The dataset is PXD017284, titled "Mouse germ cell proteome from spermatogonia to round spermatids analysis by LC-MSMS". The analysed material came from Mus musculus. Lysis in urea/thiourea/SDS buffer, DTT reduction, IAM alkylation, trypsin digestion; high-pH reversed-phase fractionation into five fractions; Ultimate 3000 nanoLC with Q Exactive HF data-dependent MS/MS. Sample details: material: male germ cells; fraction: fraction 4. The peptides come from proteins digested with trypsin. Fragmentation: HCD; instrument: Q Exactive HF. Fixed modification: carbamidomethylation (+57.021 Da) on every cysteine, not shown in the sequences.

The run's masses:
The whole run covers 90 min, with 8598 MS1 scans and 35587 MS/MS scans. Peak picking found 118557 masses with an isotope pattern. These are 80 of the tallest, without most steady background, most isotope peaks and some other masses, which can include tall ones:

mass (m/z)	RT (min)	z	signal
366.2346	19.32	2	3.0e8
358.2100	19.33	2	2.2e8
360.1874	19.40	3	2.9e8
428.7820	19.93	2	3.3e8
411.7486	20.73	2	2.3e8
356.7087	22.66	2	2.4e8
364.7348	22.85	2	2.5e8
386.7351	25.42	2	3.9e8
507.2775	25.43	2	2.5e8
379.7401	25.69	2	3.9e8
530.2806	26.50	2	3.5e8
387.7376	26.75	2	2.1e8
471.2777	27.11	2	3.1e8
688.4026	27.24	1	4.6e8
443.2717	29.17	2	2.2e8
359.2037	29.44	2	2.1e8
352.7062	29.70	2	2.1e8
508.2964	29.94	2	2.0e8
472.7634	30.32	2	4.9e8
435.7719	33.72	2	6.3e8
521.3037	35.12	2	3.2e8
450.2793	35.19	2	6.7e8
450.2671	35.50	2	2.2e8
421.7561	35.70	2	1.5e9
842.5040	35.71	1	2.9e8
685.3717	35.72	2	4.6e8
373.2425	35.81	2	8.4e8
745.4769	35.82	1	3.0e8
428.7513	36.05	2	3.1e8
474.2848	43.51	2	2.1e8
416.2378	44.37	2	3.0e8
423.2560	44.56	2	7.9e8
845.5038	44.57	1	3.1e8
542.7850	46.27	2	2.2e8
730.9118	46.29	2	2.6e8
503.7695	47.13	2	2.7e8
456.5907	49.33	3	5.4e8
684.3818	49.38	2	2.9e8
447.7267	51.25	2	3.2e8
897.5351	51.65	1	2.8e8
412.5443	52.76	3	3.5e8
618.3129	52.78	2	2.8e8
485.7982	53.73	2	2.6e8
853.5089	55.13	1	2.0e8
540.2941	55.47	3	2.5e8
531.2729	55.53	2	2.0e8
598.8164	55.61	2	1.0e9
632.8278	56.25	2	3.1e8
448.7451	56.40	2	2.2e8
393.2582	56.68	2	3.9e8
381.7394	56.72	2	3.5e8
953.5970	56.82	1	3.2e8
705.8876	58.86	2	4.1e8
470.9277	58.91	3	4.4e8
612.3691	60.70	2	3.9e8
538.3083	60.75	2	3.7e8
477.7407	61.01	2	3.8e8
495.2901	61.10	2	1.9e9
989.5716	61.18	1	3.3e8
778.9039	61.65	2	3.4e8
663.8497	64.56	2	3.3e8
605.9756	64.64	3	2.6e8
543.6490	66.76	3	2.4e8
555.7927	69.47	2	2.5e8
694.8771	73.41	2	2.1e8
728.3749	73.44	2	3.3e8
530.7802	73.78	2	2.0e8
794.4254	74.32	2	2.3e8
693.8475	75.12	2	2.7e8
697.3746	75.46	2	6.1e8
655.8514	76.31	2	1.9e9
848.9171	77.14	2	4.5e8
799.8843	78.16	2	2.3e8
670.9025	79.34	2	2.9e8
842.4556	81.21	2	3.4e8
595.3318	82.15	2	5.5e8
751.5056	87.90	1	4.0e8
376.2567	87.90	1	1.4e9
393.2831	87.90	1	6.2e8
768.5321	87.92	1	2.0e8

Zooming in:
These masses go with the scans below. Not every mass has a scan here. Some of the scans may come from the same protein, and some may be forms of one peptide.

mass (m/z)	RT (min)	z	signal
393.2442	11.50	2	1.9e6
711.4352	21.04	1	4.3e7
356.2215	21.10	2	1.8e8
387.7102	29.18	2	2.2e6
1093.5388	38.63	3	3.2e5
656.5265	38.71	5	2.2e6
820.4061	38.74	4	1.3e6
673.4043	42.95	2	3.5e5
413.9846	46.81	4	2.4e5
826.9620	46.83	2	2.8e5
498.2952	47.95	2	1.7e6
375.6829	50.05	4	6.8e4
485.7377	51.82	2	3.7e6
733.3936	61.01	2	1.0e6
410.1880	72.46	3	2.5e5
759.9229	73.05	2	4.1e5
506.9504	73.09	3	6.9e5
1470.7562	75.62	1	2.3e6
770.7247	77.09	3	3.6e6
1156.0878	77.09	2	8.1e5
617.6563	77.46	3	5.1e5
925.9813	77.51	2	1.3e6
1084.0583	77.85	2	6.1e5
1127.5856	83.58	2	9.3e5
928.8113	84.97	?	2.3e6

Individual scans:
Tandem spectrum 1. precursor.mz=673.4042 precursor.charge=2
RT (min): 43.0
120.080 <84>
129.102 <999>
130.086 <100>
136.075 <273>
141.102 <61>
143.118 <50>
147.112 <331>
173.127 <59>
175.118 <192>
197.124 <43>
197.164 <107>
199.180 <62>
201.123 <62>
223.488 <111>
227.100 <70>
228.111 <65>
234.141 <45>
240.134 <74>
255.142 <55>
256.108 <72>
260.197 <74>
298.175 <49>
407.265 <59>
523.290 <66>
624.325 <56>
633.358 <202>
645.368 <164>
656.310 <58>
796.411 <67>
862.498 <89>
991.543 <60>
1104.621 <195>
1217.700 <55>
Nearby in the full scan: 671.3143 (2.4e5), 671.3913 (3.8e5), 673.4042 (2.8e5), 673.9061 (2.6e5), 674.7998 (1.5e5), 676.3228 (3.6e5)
Interpretation: KLLETKPEFLK
Confidence: very high, 99%
Protein: Rho GTPase-activating protein 35 (Arhgap35, Q91YM2)
What each peak is: 120.08 is immonium F, 129.10 is y1-H2O, 130.09 is y1-NH3, 147.11 is y1, 260.20 is y2, 407.27 is y3, 633.36 is y5, 862.50 is y7, 991.54 is y8, 1104.62 is y9, 1217.70 is y10

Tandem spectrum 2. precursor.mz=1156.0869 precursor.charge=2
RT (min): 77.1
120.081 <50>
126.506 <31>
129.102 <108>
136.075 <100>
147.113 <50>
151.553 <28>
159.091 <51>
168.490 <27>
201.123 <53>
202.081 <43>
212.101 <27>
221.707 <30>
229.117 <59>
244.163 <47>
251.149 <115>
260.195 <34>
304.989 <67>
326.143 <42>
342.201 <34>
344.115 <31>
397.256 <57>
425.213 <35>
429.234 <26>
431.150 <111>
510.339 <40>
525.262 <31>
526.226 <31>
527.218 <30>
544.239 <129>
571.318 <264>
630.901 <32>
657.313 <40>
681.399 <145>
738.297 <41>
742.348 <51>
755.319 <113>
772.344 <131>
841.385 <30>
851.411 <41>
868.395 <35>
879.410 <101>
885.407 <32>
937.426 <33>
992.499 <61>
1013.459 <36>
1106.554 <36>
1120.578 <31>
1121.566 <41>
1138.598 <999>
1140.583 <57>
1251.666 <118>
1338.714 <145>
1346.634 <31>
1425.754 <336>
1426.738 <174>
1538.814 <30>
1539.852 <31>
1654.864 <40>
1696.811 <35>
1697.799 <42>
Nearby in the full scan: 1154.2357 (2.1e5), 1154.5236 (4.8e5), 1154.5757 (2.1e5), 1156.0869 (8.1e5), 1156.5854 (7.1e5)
Interpretation: LDLSNNDISSLPCSLGNLHLK as its M+1 isotope
Confidence: very high, 99%
Protein: Leucine-rich repeat-containing protein 40 (Lrrc40, Q9CRC8)
What each peak is: 129.10 is y1-H2O, 147.11 is y1, 201.12 is a2, 202.08 is int SN, 229.12 is b2, 251.15 is int LH, 260.20 is y2, 342.20 is b3, 397.26 is y3, 429.23 is b4, 431.15 is int SNND, 510.34 is y4, 525.26 is b5-H2O, 657.31 is b6, 681.40 is y6, 755.32 is b7-NH3, 772.34 is b7, 868.40 is b8-NH3, 1120.58 is y10-H2O, 1121.57 is y10-NH3, 1138.60 is y10, 1251.67 is y11, 1338.71 is y12, 1425.75 is y13, 1538.81 is y14

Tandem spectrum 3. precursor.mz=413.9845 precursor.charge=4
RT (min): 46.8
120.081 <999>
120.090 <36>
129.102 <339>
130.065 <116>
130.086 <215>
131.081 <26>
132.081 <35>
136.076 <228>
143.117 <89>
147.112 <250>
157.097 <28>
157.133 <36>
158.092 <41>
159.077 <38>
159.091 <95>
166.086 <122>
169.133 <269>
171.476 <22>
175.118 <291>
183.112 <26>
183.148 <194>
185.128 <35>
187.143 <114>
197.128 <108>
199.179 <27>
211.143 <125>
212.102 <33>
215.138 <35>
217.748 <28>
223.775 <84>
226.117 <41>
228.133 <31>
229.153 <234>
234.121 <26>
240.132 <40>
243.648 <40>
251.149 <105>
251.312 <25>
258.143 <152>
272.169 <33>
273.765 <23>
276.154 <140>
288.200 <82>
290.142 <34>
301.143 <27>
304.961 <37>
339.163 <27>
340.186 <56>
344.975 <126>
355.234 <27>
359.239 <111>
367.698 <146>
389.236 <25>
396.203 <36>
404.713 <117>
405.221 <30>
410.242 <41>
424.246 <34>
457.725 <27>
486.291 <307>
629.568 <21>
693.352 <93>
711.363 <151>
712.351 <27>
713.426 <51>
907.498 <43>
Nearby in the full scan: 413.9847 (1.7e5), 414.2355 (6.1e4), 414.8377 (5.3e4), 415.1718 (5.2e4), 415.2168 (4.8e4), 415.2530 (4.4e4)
Interpretation: IHHHSVPVFIPLEK
Confidence: very high, 99%
Protein: Centromere protein O (Cenpo, Q8K015)
What each peak is: 120.08 is immonium F, 129.10 is y1-H2O, 130.09 is y1-NH3, 147.11 is y1, 243.65 is y4^2+, 251.15 is b2, 258.14 is y2-H2O, 276.15 is y2, 340.19 is int PLE, 389.24 is y3, 404.71 is b7^2+, 486.29 is y4, 693.35 is b6-H2O, 711.36 is b6

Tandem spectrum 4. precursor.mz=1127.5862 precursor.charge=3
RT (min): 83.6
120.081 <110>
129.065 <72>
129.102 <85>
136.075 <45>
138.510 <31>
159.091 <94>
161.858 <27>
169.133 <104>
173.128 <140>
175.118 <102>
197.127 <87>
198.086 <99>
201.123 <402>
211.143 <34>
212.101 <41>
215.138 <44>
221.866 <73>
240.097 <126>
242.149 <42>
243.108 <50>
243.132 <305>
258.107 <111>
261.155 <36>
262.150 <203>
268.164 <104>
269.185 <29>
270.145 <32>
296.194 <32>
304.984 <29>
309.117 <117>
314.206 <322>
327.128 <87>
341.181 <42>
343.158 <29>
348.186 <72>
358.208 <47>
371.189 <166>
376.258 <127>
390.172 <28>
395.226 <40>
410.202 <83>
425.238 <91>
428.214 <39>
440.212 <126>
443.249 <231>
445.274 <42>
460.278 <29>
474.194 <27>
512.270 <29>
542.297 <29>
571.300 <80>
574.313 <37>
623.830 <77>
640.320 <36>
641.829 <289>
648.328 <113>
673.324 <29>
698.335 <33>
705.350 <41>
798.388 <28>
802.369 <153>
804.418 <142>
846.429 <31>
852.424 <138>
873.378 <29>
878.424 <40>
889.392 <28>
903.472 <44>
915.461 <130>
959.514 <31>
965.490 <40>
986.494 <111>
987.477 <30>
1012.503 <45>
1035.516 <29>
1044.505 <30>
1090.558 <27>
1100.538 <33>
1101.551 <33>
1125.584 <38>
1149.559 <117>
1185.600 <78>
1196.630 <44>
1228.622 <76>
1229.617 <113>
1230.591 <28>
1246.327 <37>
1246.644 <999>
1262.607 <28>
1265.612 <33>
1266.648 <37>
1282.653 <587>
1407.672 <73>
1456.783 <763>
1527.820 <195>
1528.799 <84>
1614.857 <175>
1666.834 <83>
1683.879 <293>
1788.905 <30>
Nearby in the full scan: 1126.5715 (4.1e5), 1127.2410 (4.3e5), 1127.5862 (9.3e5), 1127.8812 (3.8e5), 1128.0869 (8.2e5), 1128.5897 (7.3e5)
Interpretation: LMENLNTLDLQNNDLLQIPPELGNCVQLR as its M+3 isotope
Confidence: low, 40%
Close rivals: anything else [low, 60%]
Protein: Leucine-rich repeat-containing protein 40 (Lrrc40, Q9CRC8), if the peptide is right
What each peak is: 175.12 is y1, 641.83 is y11^2+, 846.43 is y7, 959.51 is y8, 1044.51 is b9, 1185.60 is y10, 1282.65 is y11

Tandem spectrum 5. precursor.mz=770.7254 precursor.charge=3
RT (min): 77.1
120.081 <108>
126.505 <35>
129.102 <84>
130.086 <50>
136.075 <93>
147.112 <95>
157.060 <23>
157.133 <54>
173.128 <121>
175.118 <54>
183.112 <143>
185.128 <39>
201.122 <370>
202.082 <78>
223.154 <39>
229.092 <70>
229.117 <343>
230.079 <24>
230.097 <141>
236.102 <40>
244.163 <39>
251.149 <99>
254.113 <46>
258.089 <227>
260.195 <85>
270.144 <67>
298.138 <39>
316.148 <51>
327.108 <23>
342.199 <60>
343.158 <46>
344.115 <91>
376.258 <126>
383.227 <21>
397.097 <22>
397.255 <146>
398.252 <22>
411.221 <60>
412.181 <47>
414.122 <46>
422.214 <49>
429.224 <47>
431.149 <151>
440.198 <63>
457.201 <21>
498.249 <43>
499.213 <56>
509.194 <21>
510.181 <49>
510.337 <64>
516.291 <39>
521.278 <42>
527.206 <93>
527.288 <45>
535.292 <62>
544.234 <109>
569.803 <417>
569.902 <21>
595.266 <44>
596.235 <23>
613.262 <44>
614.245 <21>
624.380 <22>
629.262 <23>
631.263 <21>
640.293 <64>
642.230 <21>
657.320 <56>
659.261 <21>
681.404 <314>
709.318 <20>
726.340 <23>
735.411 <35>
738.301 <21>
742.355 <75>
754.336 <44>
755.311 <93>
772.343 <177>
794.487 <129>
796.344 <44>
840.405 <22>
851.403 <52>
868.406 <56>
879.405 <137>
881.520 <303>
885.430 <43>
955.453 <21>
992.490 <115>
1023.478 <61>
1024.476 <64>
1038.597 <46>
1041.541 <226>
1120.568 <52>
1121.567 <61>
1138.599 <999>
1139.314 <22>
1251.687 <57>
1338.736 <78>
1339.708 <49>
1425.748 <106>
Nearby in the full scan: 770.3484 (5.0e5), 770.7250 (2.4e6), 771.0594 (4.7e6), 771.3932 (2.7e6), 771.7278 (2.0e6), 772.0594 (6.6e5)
Interpretation: LDLSNNDISSLPCSLGNLHLK
Confidence: very high, 99%
Protein: Leucine-rich repeat-containing protein 40 (Lrrc40, Q9CRC8)
What each peak is: 129.10 is y1-H2O, 130.09 is y1-NH3, 147.11 is y1, 201.12 is a2, 202.08 is int SN, 223.15 is int LH-CO, 229.09 is int NN, 229.12 is b2, 230.10 is int PC-CO, 251.15 is int LH, 258.09 is int PC, 260.20 is y2, 298.14 is int DLS-H2O, 316.15 is int DLS, 342.20 is b3, 343.16 is int NDI, 397.26 is y3, 411.22 is b4-H2O, 422.21 is int GNLH, 431.15 is int SNND, 457.20 is int NNDI, 510.34 is y4, 521.28 is y9^2+, 569.80 is y10^2+, 624.38 is y5, 640.29 is b6-NH3, 657.32 is b6, 681.40 is y6, 754.34 is b7-H2O, 755.31 is b7-NH3, 772.34 is b7, 794.49 is y7, 868.41 is b8-NH3, 881.52 is y8, 885.43 is b8, 1041.54 is y9, 1121.57 is y10-NH3, 1138.60 is y10, 1251.69 is y11, 1425.75 is y13

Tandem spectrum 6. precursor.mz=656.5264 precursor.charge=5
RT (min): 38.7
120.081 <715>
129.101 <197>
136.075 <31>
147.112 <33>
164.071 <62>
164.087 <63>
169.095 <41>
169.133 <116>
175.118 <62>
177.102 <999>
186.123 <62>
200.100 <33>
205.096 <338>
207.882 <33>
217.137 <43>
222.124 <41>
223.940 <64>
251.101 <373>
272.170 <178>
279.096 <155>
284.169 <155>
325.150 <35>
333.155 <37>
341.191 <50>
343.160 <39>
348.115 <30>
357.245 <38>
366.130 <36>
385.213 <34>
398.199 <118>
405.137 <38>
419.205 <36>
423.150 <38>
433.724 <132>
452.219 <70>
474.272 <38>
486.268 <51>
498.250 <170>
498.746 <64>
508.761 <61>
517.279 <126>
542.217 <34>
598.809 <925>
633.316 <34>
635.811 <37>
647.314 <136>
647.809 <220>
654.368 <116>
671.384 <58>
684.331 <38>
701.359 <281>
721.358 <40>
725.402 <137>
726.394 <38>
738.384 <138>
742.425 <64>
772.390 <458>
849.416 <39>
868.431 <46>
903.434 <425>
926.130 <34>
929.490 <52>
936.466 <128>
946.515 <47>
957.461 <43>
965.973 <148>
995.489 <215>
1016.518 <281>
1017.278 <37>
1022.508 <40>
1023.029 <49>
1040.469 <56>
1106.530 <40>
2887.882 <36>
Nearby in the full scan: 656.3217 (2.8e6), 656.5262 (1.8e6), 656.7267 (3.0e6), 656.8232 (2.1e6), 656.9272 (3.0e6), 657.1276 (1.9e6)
Interpretation: GFQPSRPTAQQEPDGKPASSPVIMASQTTHK
Confidence: high, 90%
Protein: Coatomer subunit beta' (Copb2, O55029)
What each peak is: 120.08 is immonium F, 129.10 is y1-H2O, 147.11 is y1, 169.10 is int PA, 177.10 is a2, 186.12 is int GK, 200.10 is int AQ, 205.10 is b2, 284.17 is y2, 333.16 is b3, 341.19 is int PSR, 343.16 is int PASS, 385.21 is y3, 398.20 is int PTAQ, 452.22 is y8^2+, 486.27 is y4, 508.76 is y9^2+, 684.33 is y6-NH3, 701.36 is y6, 772.39 is y7, 903.43 is y8, 1016.52 is y9

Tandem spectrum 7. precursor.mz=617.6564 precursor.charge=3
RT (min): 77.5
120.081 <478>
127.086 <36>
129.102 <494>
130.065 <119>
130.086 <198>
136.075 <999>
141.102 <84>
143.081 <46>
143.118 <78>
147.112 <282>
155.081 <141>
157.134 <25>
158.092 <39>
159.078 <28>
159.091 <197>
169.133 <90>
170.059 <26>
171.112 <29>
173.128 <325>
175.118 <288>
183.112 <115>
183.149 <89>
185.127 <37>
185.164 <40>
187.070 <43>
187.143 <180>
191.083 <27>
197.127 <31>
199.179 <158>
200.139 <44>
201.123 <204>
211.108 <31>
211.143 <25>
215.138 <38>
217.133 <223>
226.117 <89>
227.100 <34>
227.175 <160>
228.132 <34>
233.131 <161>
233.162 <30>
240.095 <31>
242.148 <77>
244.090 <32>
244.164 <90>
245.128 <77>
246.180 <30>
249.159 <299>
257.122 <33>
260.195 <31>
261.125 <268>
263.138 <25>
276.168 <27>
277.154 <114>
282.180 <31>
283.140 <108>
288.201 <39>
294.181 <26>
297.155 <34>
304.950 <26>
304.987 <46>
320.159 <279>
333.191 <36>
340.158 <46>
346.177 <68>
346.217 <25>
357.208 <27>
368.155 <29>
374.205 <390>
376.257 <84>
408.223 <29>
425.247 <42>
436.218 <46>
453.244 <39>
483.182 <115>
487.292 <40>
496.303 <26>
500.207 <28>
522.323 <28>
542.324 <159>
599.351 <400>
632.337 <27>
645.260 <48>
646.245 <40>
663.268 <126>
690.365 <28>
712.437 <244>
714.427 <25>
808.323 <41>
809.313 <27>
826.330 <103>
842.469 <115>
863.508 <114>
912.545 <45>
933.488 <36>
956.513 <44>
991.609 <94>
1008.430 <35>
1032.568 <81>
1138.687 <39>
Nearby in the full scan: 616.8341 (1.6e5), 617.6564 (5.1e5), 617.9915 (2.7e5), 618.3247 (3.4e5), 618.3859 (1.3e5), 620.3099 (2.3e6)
Interpretation: QQQDYYLSILGPANIK
Confidence: very high, 99%
Protein: Ubiquitin carboxyl-terminal hydrolase 8 (Usp8, Q80U87)
What each peak is: 129.10 is y1-H2O, 130.09 is y1-NH3, 136.08 is immonium Y, 147.11 is y1, 226.12 is int GPA, 240.10 is b2-NH3, 257.12 is b2, 260.20 is y2, 283.14 is int PAN, 340.16 is int GPAN, 357.21 is y3-NH3, 368.16 is b3-NH3, 483.18 is b4-NH3, 500.21 is b4, 542.32 is y5, 599.35 is y6, 645.26 is b5-H2O, 646.25 is b5-NH3, 663.27 is b5, 712.44 is y7, 808.32 is b6-H2O, 809.31 is b6-NH3, 826.33 is b6, 912.55 is y9, 1008.43 is b8-H2O

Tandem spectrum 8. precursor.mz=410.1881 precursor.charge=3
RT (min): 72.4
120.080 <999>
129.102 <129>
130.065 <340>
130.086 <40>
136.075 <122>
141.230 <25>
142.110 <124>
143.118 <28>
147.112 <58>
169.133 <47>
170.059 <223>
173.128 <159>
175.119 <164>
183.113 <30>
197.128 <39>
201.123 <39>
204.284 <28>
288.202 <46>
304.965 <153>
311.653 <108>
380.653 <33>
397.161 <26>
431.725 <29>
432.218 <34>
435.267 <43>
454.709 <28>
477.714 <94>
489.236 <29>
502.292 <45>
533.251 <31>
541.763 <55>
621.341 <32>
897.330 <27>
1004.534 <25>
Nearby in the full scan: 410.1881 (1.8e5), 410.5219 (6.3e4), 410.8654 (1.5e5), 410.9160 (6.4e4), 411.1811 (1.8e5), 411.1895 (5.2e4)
Interpretation: no reliable match

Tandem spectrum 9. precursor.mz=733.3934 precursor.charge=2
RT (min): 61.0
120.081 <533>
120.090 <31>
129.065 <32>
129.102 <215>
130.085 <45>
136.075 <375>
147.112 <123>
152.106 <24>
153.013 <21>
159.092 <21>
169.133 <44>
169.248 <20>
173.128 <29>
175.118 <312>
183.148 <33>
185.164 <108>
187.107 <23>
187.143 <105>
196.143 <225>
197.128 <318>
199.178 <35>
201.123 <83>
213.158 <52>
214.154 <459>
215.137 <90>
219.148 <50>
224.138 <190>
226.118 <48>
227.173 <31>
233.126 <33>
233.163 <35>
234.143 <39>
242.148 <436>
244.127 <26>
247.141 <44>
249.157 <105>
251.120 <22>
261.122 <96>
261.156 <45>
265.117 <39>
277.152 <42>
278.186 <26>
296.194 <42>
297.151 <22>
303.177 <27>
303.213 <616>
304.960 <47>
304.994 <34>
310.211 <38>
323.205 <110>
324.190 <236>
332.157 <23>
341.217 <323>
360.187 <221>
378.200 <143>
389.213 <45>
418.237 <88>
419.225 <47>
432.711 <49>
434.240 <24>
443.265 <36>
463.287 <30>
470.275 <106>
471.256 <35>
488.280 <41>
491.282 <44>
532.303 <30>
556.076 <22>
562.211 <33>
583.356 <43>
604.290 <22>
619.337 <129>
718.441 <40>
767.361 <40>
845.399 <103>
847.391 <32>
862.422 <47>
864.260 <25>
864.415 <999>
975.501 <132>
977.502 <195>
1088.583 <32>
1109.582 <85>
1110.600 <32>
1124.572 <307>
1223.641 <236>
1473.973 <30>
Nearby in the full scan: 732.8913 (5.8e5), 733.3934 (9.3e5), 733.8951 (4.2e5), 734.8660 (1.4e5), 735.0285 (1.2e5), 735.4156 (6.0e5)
Interpretation: LTYLLQN[+0.9840]SLGGSAK
Confidence: very high, 98%
Protein: Kinesin-like protein KIFC1 (Kifc1, Q9QWT9)
What each peak is: 129.10 is y1-H2O, 130.09 is y1-NH3, 136.08 is immonium Y, 147.11 is y1, 187.14 is a2, 197.13 is b2-H2O, 201.12 is y2-NH3, 215.14 is b2, 360.19 is b3-H2O, 378.20 is b3, 419.23 is y5, 463.29 is a4, 491.28 is b4, 532.30 is y6, 619.34 is y7, 845.40 is y9-NH3, 862.42 is y9, 975.50 is y10, 1088.58 is y11

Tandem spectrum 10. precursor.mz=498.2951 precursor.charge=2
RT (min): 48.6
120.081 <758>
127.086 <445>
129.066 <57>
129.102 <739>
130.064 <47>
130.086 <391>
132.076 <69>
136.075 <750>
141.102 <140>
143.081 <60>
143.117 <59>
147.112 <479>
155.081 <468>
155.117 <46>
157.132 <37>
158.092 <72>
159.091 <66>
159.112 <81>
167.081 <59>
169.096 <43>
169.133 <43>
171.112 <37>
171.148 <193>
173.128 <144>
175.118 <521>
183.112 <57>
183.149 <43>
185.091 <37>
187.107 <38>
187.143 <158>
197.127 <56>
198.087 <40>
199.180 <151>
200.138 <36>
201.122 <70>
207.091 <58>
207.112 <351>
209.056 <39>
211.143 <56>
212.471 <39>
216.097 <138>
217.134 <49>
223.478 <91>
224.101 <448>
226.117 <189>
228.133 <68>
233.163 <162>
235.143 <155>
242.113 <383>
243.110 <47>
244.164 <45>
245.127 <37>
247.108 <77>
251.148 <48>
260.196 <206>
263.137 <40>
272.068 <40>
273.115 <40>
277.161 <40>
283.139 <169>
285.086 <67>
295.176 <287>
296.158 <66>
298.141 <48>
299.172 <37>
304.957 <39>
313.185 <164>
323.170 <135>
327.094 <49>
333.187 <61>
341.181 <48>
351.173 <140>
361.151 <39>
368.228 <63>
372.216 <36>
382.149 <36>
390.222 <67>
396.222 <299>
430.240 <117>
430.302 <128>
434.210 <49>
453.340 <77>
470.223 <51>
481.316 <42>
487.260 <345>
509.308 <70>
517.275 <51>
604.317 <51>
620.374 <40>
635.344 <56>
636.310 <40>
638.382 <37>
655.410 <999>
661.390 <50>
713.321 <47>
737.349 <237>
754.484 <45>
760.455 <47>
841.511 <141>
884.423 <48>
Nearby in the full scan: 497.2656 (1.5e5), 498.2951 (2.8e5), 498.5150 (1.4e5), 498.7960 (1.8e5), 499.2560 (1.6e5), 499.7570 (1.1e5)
Interpretation: GPSVPQGLLK
Confidence: very high, 99%
Protein: Leucine-rich repeat-containing protein 40 (Lrrc40, Q9CRC8)
What each peak is: 127.09 is a2, 129.10 is y1-H2O, 130.09 is y1-NH3, 147.11 is y1, 155.08 is b2, 224.10 is b3-H2O, 242.11 is b3, 260.20 is y2, 283.14 is int PQG, 299.17 is int QGL, 313.19 is a4, 323.17 is b4-H2O, 341.18 is b4, 396.22 is int PQGL, 430.30 is y4, 509.31 is int PQGLL, 638.38 is y6-NH3, 655.41 is y6, 754.48 is y7, 841.51 is y8

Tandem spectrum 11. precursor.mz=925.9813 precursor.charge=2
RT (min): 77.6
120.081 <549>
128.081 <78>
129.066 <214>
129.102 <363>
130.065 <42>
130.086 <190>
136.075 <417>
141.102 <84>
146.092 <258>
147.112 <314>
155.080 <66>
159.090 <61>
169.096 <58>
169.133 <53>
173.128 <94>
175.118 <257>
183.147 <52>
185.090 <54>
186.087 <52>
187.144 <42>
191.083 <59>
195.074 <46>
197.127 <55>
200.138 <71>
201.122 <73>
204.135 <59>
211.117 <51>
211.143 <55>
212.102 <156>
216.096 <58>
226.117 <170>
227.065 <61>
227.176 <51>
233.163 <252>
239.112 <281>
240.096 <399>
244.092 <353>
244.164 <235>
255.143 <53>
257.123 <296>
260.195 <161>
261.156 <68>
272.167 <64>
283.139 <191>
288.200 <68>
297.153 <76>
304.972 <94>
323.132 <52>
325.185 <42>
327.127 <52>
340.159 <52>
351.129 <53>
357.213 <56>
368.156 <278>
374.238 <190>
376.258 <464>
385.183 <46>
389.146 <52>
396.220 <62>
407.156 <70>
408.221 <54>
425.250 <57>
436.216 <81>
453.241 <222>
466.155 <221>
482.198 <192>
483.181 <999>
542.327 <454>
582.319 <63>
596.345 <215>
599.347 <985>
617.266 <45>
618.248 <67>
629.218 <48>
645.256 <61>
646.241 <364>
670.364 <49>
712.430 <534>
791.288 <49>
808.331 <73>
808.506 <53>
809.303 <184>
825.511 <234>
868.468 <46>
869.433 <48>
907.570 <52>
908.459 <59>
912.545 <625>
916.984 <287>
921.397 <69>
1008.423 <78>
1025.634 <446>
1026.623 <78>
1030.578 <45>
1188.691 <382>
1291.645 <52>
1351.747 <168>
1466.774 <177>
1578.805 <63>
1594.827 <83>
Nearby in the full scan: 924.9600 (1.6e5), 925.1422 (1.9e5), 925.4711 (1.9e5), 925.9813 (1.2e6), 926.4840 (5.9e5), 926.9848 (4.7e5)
Same neutral mass as scan 7, in a different charge state and at about the same time. The peaks in common include that scan's b2, y1, y2, y5, y6, y7 and y9.
Interpretation: QQQDYYLSILGPANIK
Confidence: very high, 99%
Protein: Ubiquitin carboxyl-terminal hydrolase 8 (Usp8, Q80U87)
What each peak is: 129.10 is y1-H2O, 130.09 is y1-NH3, 136.08 is immonium Y, 141.10 is int PA-CO, 147.11 is y1, 155.08 is int GP, 169.10 is int PA, 173.13 is int LS-CO, 186.09 is int AN, 201.12 is int LS, 216.10 is int QD-CO, 226.12 is int GPA, 227.18 is int IL, 239.11 is b2-H2O, 240.10 is b2-NH3, 244.09 is int QD, 257.12 is b2, 260.20 is y2, 283.14 is int PAN, 340.16 is int GPAN, 357.21 is y3-NH3, 368.16 is b3-NH3, 374.24 is y3, 385.18 is b3, 396.22 is int PANI, 407.16 is int QDY, 482.20 is b4-H2O, 483.18 is b4-NH3, 542.33 is y5, 582.32 is y6-NH3, 599.35 is y6, 645.26 is b5-H2O, 646.24 is b5-NH3, 712.43 is y7, 808.33 is b6-H2O, 809.30 is b6-NH3, 825.51 is y8, 912.55 is y9, 916.98 is p-H2O^2+, 921.40 is b7-H2O, 1008.42 is b8-H2O, 1025.63 is y10, 1188.69 is y11, 1291.65 is b11-H2O, 1351.75 is y12, 1466.77 is y13, 1594.83 is y14

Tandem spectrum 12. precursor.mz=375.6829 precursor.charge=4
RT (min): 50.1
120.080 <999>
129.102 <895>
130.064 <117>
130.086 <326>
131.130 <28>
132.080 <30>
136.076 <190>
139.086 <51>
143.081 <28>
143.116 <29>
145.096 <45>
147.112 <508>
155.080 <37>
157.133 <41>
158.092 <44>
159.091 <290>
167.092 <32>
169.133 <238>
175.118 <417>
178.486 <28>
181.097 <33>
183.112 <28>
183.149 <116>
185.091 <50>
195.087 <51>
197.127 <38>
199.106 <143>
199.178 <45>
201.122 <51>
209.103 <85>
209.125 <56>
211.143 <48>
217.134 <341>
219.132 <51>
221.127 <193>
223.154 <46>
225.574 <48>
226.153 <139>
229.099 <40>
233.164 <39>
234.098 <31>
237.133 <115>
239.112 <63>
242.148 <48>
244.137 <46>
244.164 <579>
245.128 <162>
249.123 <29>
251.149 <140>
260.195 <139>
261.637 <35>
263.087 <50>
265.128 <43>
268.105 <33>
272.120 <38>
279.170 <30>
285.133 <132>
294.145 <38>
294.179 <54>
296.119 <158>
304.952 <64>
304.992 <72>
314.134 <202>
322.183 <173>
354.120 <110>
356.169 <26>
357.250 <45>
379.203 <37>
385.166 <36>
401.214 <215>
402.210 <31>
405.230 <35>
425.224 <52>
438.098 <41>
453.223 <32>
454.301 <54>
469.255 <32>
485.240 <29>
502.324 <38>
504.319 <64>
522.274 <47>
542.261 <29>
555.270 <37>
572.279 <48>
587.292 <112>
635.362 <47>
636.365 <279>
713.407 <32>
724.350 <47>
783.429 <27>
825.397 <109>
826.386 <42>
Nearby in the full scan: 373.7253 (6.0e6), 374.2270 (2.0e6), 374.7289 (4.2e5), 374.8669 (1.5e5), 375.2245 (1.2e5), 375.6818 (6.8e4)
Interpretation: AATFFHTHWPER
Confidence: very high, 99%
Protein: GPI alpha-1,2-mannosyltransferase 3 (Pigb, Q9JJQ0)
What each peak is: 120.08 is immonium F, 143.08 is b2, 158.09 is y1-NH3, 159.09 is immonium W, 175.12 is y1, 401.21 is y3, 453.22 is y10^3+, 555.27 is y8^2+, 587.29 is y4, 724.35 is y5, 825.40 is y6

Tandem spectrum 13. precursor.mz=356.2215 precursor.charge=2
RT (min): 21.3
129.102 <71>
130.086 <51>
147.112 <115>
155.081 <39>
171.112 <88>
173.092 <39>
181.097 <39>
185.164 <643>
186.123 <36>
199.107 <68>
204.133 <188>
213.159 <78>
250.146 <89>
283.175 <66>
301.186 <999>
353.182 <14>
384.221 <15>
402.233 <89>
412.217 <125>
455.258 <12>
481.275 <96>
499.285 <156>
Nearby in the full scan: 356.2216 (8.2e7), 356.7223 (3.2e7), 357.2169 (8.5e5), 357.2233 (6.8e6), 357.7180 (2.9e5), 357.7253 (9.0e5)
Interpretation: VIPTPGK
Confidence: very high, 98%
Protein: Nucleolin (Ncl, P09405) (or a close relative)
What each peak is: 129.10 is y1-H2O, 130.09 is y1-NH3, 147.11 is y1, 155.08 is int PG, 171.11 is int PT-CO, 181.10 is int PT-H2O, 185.16 is a2, 186.12 is y2-H2O, 199.11 is int PT, 204.13 is y2, 213.16 is b2, 250.15 is y5^2+, 283.18 is y3-H2O, 301.19 is y3, 353.18 is int PTPG, 384.22 is y4-H2O, 402.23 is y4, 481.28 is y5-H2O, 499.29 is y5

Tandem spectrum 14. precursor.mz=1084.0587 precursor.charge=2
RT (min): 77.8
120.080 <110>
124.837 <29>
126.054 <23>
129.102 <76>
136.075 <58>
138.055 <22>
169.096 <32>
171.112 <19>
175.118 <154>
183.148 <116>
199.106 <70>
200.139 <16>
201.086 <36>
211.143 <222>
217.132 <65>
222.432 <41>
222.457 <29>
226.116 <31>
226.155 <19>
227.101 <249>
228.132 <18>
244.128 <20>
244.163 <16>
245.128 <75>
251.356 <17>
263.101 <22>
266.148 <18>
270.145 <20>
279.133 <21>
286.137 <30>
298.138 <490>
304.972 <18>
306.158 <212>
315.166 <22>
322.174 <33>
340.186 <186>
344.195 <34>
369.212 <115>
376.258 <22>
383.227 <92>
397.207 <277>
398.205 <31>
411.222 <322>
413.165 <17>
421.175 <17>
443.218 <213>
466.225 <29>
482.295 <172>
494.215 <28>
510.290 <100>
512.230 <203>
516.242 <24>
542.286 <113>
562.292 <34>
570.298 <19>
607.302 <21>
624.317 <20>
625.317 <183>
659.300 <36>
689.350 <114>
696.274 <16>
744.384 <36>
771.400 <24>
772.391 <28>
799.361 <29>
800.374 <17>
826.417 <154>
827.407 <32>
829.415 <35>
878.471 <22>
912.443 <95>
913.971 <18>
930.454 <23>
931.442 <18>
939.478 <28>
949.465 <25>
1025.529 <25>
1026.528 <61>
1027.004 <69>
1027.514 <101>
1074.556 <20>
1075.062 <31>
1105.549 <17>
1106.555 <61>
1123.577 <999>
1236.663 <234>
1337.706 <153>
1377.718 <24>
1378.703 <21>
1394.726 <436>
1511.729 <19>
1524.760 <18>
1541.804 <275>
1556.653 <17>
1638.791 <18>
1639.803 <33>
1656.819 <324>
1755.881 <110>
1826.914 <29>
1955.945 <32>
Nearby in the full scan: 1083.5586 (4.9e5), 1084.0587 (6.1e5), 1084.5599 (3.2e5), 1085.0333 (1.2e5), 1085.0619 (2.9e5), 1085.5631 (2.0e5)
Interpretation: LPEAVDFGTLPSLHFVHMR as its M+1 isotope
Confidence: very high, 99%
Protein: G-rich sequence factor 1 (Grsf1, Q8C5Q4)
What each peak is: 120.08 is immonium F, 171.11 is int AV, 175.12 is y1, 183.15 is a2, 199.11 is int PE-CO, 201.09 is int EA, 211.14 is b2, 227.10 is int PE, 263.10 is int DF, 286.14 is int AVD, 298.14 is int PEA, 306.16 is y2, 322.17 is b3-H2O, 340.19 is b3, 369.21 is int GTLP, 383.23 is a4, 397.21 is int PEAV, 411.22 is b4, 443.22 is y3, 482.30 is a5, 510.29 is b5, 512.23 is int PEAVD, 542.29 is y4, 562.29 is y9^2+, 607.30 is b6-H2O, 625.32 is b6, 659.30 is int PEAVDF, 689.35 is y5, 771.40 is y13^2+, 772.39 is b7, 826.42 is y6, 829.42 is b8, 912.44 is b9-H2O, 913.97 is y16^2+, 930.45 is b9, 1025.53 is b10-H2O, 1026.53 is y8, 1027.00 is y18^2+, 1027.51 is y18^2+ iso1, 1074.56 is p-H2O^2+, 1075.06 is p-NH3^2+, 1106.56 is y9-NH3, 1123.58 is y9, 1236.66 is y10, 1337.71 is y11, 1377.72 is y12-NH3, 1394.73 is y12, 1524.76 is y13-NH3, 1541.80 is y13, 1638.79 is y14-H2O, 1639.80 is y14-NH3, 1656.82 is y14, 1755.88 is y15, 1826.91 is y16, 1955.95 is y17

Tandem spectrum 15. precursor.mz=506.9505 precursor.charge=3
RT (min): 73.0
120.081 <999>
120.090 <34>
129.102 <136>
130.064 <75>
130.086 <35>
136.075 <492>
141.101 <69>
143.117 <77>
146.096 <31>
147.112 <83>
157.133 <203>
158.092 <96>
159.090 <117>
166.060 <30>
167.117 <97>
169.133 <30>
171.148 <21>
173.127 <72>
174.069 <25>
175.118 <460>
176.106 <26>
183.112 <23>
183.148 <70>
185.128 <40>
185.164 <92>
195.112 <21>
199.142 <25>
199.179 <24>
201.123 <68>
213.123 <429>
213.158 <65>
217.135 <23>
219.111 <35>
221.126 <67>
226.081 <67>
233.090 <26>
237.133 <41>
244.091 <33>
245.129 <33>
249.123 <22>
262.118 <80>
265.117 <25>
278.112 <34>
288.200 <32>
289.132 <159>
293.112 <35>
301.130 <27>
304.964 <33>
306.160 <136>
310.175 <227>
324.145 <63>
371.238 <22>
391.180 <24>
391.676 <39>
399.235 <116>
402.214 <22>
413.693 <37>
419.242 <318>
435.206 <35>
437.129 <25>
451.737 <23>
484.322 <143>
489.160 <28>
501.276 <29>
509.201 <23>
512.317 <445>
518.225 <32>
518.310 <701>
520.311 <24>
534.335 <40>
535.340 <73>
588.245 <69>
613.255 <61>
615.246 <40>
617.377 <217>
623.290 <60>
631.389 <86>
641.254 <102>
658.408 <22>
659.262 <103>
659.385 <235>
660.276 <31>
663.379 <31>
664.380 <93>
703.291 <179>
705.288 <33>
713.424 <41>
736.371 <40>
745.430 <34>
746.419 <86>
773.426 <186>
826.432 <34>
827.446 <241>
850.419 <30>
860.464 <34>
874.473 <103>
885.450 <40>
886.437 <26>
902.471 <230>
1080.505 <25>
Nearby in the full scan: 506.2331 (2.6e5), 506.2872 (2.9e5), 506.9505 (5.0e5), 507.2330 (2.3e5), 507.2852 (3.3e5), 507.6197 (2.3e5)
Interpretation: RELLFNEVVIMR
Confidence: very high, 99%
Protein: Serine/threonine-protein kinase PAK 4 (Pak4, Q8BTW9) (or a close relative)
What each peak is: 120.08 is immonium F, 158.09 is y1-NH3, 171.15 is int VV-CO, 175.12 is y1, 185.16 is int VI-CO, 199.14 is int VV, 213.16 is int VI, 217.14 is int IM-CO, 226.08 is int NE-H2O, 244.09 is int NE, 245.13 is int IM, 262.12 is int FN, 289.13 is y2-NH3, 306.16 is y2, 371.24 is a3, 399.24 is b3, 402.21 is y3-NH3, 419.24 is y3, 451.74 is b7^2+, 484.32 is a4, 501.28 is b8^2+, 512.32 is b4, 518.31 is y4, 617.38 is y5, 631.39 is a5, 659.39 is b5, 745.43 is a6, 746.42 is y6, 773.43 is b6, 860.46 is y7, 874.47 is a7, 885.45 is b7-NH3, 902.47 is b7

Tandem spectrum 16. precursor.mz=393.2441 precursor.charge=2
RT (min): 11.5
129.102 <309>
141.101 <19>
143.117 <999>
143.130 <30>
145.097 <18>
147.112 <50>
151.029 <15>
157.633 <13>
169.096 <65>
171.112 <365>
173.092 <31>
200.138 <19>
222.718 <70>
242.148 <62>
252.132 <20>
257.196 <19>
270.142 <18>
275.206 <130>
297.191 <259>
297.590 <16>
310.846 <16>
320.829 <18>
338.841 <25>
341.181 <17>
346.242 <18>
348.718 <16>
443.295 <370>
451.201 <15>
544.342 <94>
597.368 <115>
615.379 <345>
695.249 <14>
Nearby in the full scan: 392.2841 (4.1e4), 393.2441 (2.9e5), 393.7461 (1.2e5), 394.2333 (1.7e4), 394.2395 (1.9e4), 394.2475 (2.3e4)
Interpretation: AVATPAKK
Confidence: very high, 99%
Protein: Nucleolin (Ncl, P09405)
What each peak is: 129.10 is y1-H2O, 141.10 is int PA-CO, 143.12 is a2, 145.10 is int AT-CO, 147.11 is y1, 169.10 is int PA, 171.11 is b2, 173.09 is int AT, 200.14 is int AK, 242.15 is b3, 252.13 is int ATP-H2O, 257.20 is y2-H2O, 270.14 is int ATP, 275.21 is y2, 297.19 is int PAK, 341.18 is int ATPA, 346.24 is y3, 348.72 is y7-H2O^2+, 443.30 is y4, 544.34 is y5, 597.37 is y6-H2O, 615.38 is y6

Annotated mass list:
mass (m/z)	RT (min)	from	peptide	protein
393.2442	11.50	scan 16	AVATPAKK	Ncl
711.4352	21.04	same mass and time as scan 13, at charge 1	VIPTPGK	Ncl (or a close relative)
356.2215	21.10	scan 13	VIPTPGK	Ncl (or a close relative)
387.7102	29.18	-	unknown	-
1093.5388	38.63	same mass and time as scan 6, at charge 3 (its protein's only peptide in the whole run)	GFQPSRPTAQQEPDGKPASSPVIMASQTTHK	Copb2 (rests on one peptide)
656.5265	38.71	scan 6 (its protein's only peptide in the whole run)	GFQPSRPTAQQEPDGKPASSPVIMASQTTHK	Copb2 (rests on one peptide)
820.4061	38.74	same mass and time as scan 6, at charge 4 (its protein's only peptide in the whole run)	GFQPSRPTAQQEPDGKPASSPVIMASQTTHK	Copb2 (rests on one peptide)
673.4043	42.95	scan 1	KLLETKPEFLK	Arhgap35
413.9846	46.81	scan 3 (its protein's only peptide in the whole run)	IHHHSVPVFIPLEK	Cenpo (rests on one peptide)
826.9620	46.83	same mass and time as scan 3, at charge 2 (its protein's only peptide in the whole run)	IHHHSVPVFIPLEK	Cenpo (rests on one peptide)
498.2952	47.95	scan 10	GPSVPQGLLK	Lrrc40
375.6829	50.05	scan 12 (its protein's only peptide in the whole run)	AATFFHTHWPER	Pigb (rests on one peptide)
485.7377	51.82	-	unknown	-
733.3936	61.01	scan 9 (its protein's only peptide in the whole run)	LTYLLQN[+0.9840]SLGGSAK	Kifc1 (rests on one peptide)
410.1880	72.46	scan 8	unknown	-
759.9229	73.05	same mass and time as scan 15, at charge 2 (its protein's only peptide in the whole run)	RELLFNEVVIMR	Pak4 (or a close relative) (rests on one peptide)
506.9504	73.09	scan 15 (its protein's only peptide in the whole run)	RELLFNEVVIMR	Pak4 (or a close relative) (rests on one peptide)
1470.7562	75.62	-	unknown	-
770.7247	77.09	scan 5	LDLSNNDISSLPCSLGNLHLK	Lrrc40
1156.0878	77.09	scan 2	LDLSNNDISSLPCSLGNLHLK as its M+1 isotope	Lrrc40
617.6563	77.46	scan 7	QQQDYYLSILGPANIK	Usp8
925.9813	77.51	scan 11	QQQDYYLSILGPANIK	Usp8
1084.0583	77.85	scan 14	LPEAVDFGTLPSLHFVHMR as its M+1 isotope	Grsf1
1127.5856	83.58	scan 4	LMENLNTLDLQNNDLLQIPPELGNCVQLR as its M+3 isotope (only a guess)	Lrrc40, if the peptide is right
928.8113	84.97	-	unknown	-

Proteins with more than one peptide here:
- Scans 2, 5 and 10: 2 peptides of Leucine-rich repeat-containing protein 40 (Lrrc40, Q9CRC8). These scans cover residues 24-33 and 317-337 of its 602 residues. Scan 4 may belong here too.
- Scans 13 and 16: 2 peptides of Nucleolin (Ncl, P09405). These scans cover residues 89-96 and 103-109 of its 707 residues. 1 of the peptides could also come from a close relative.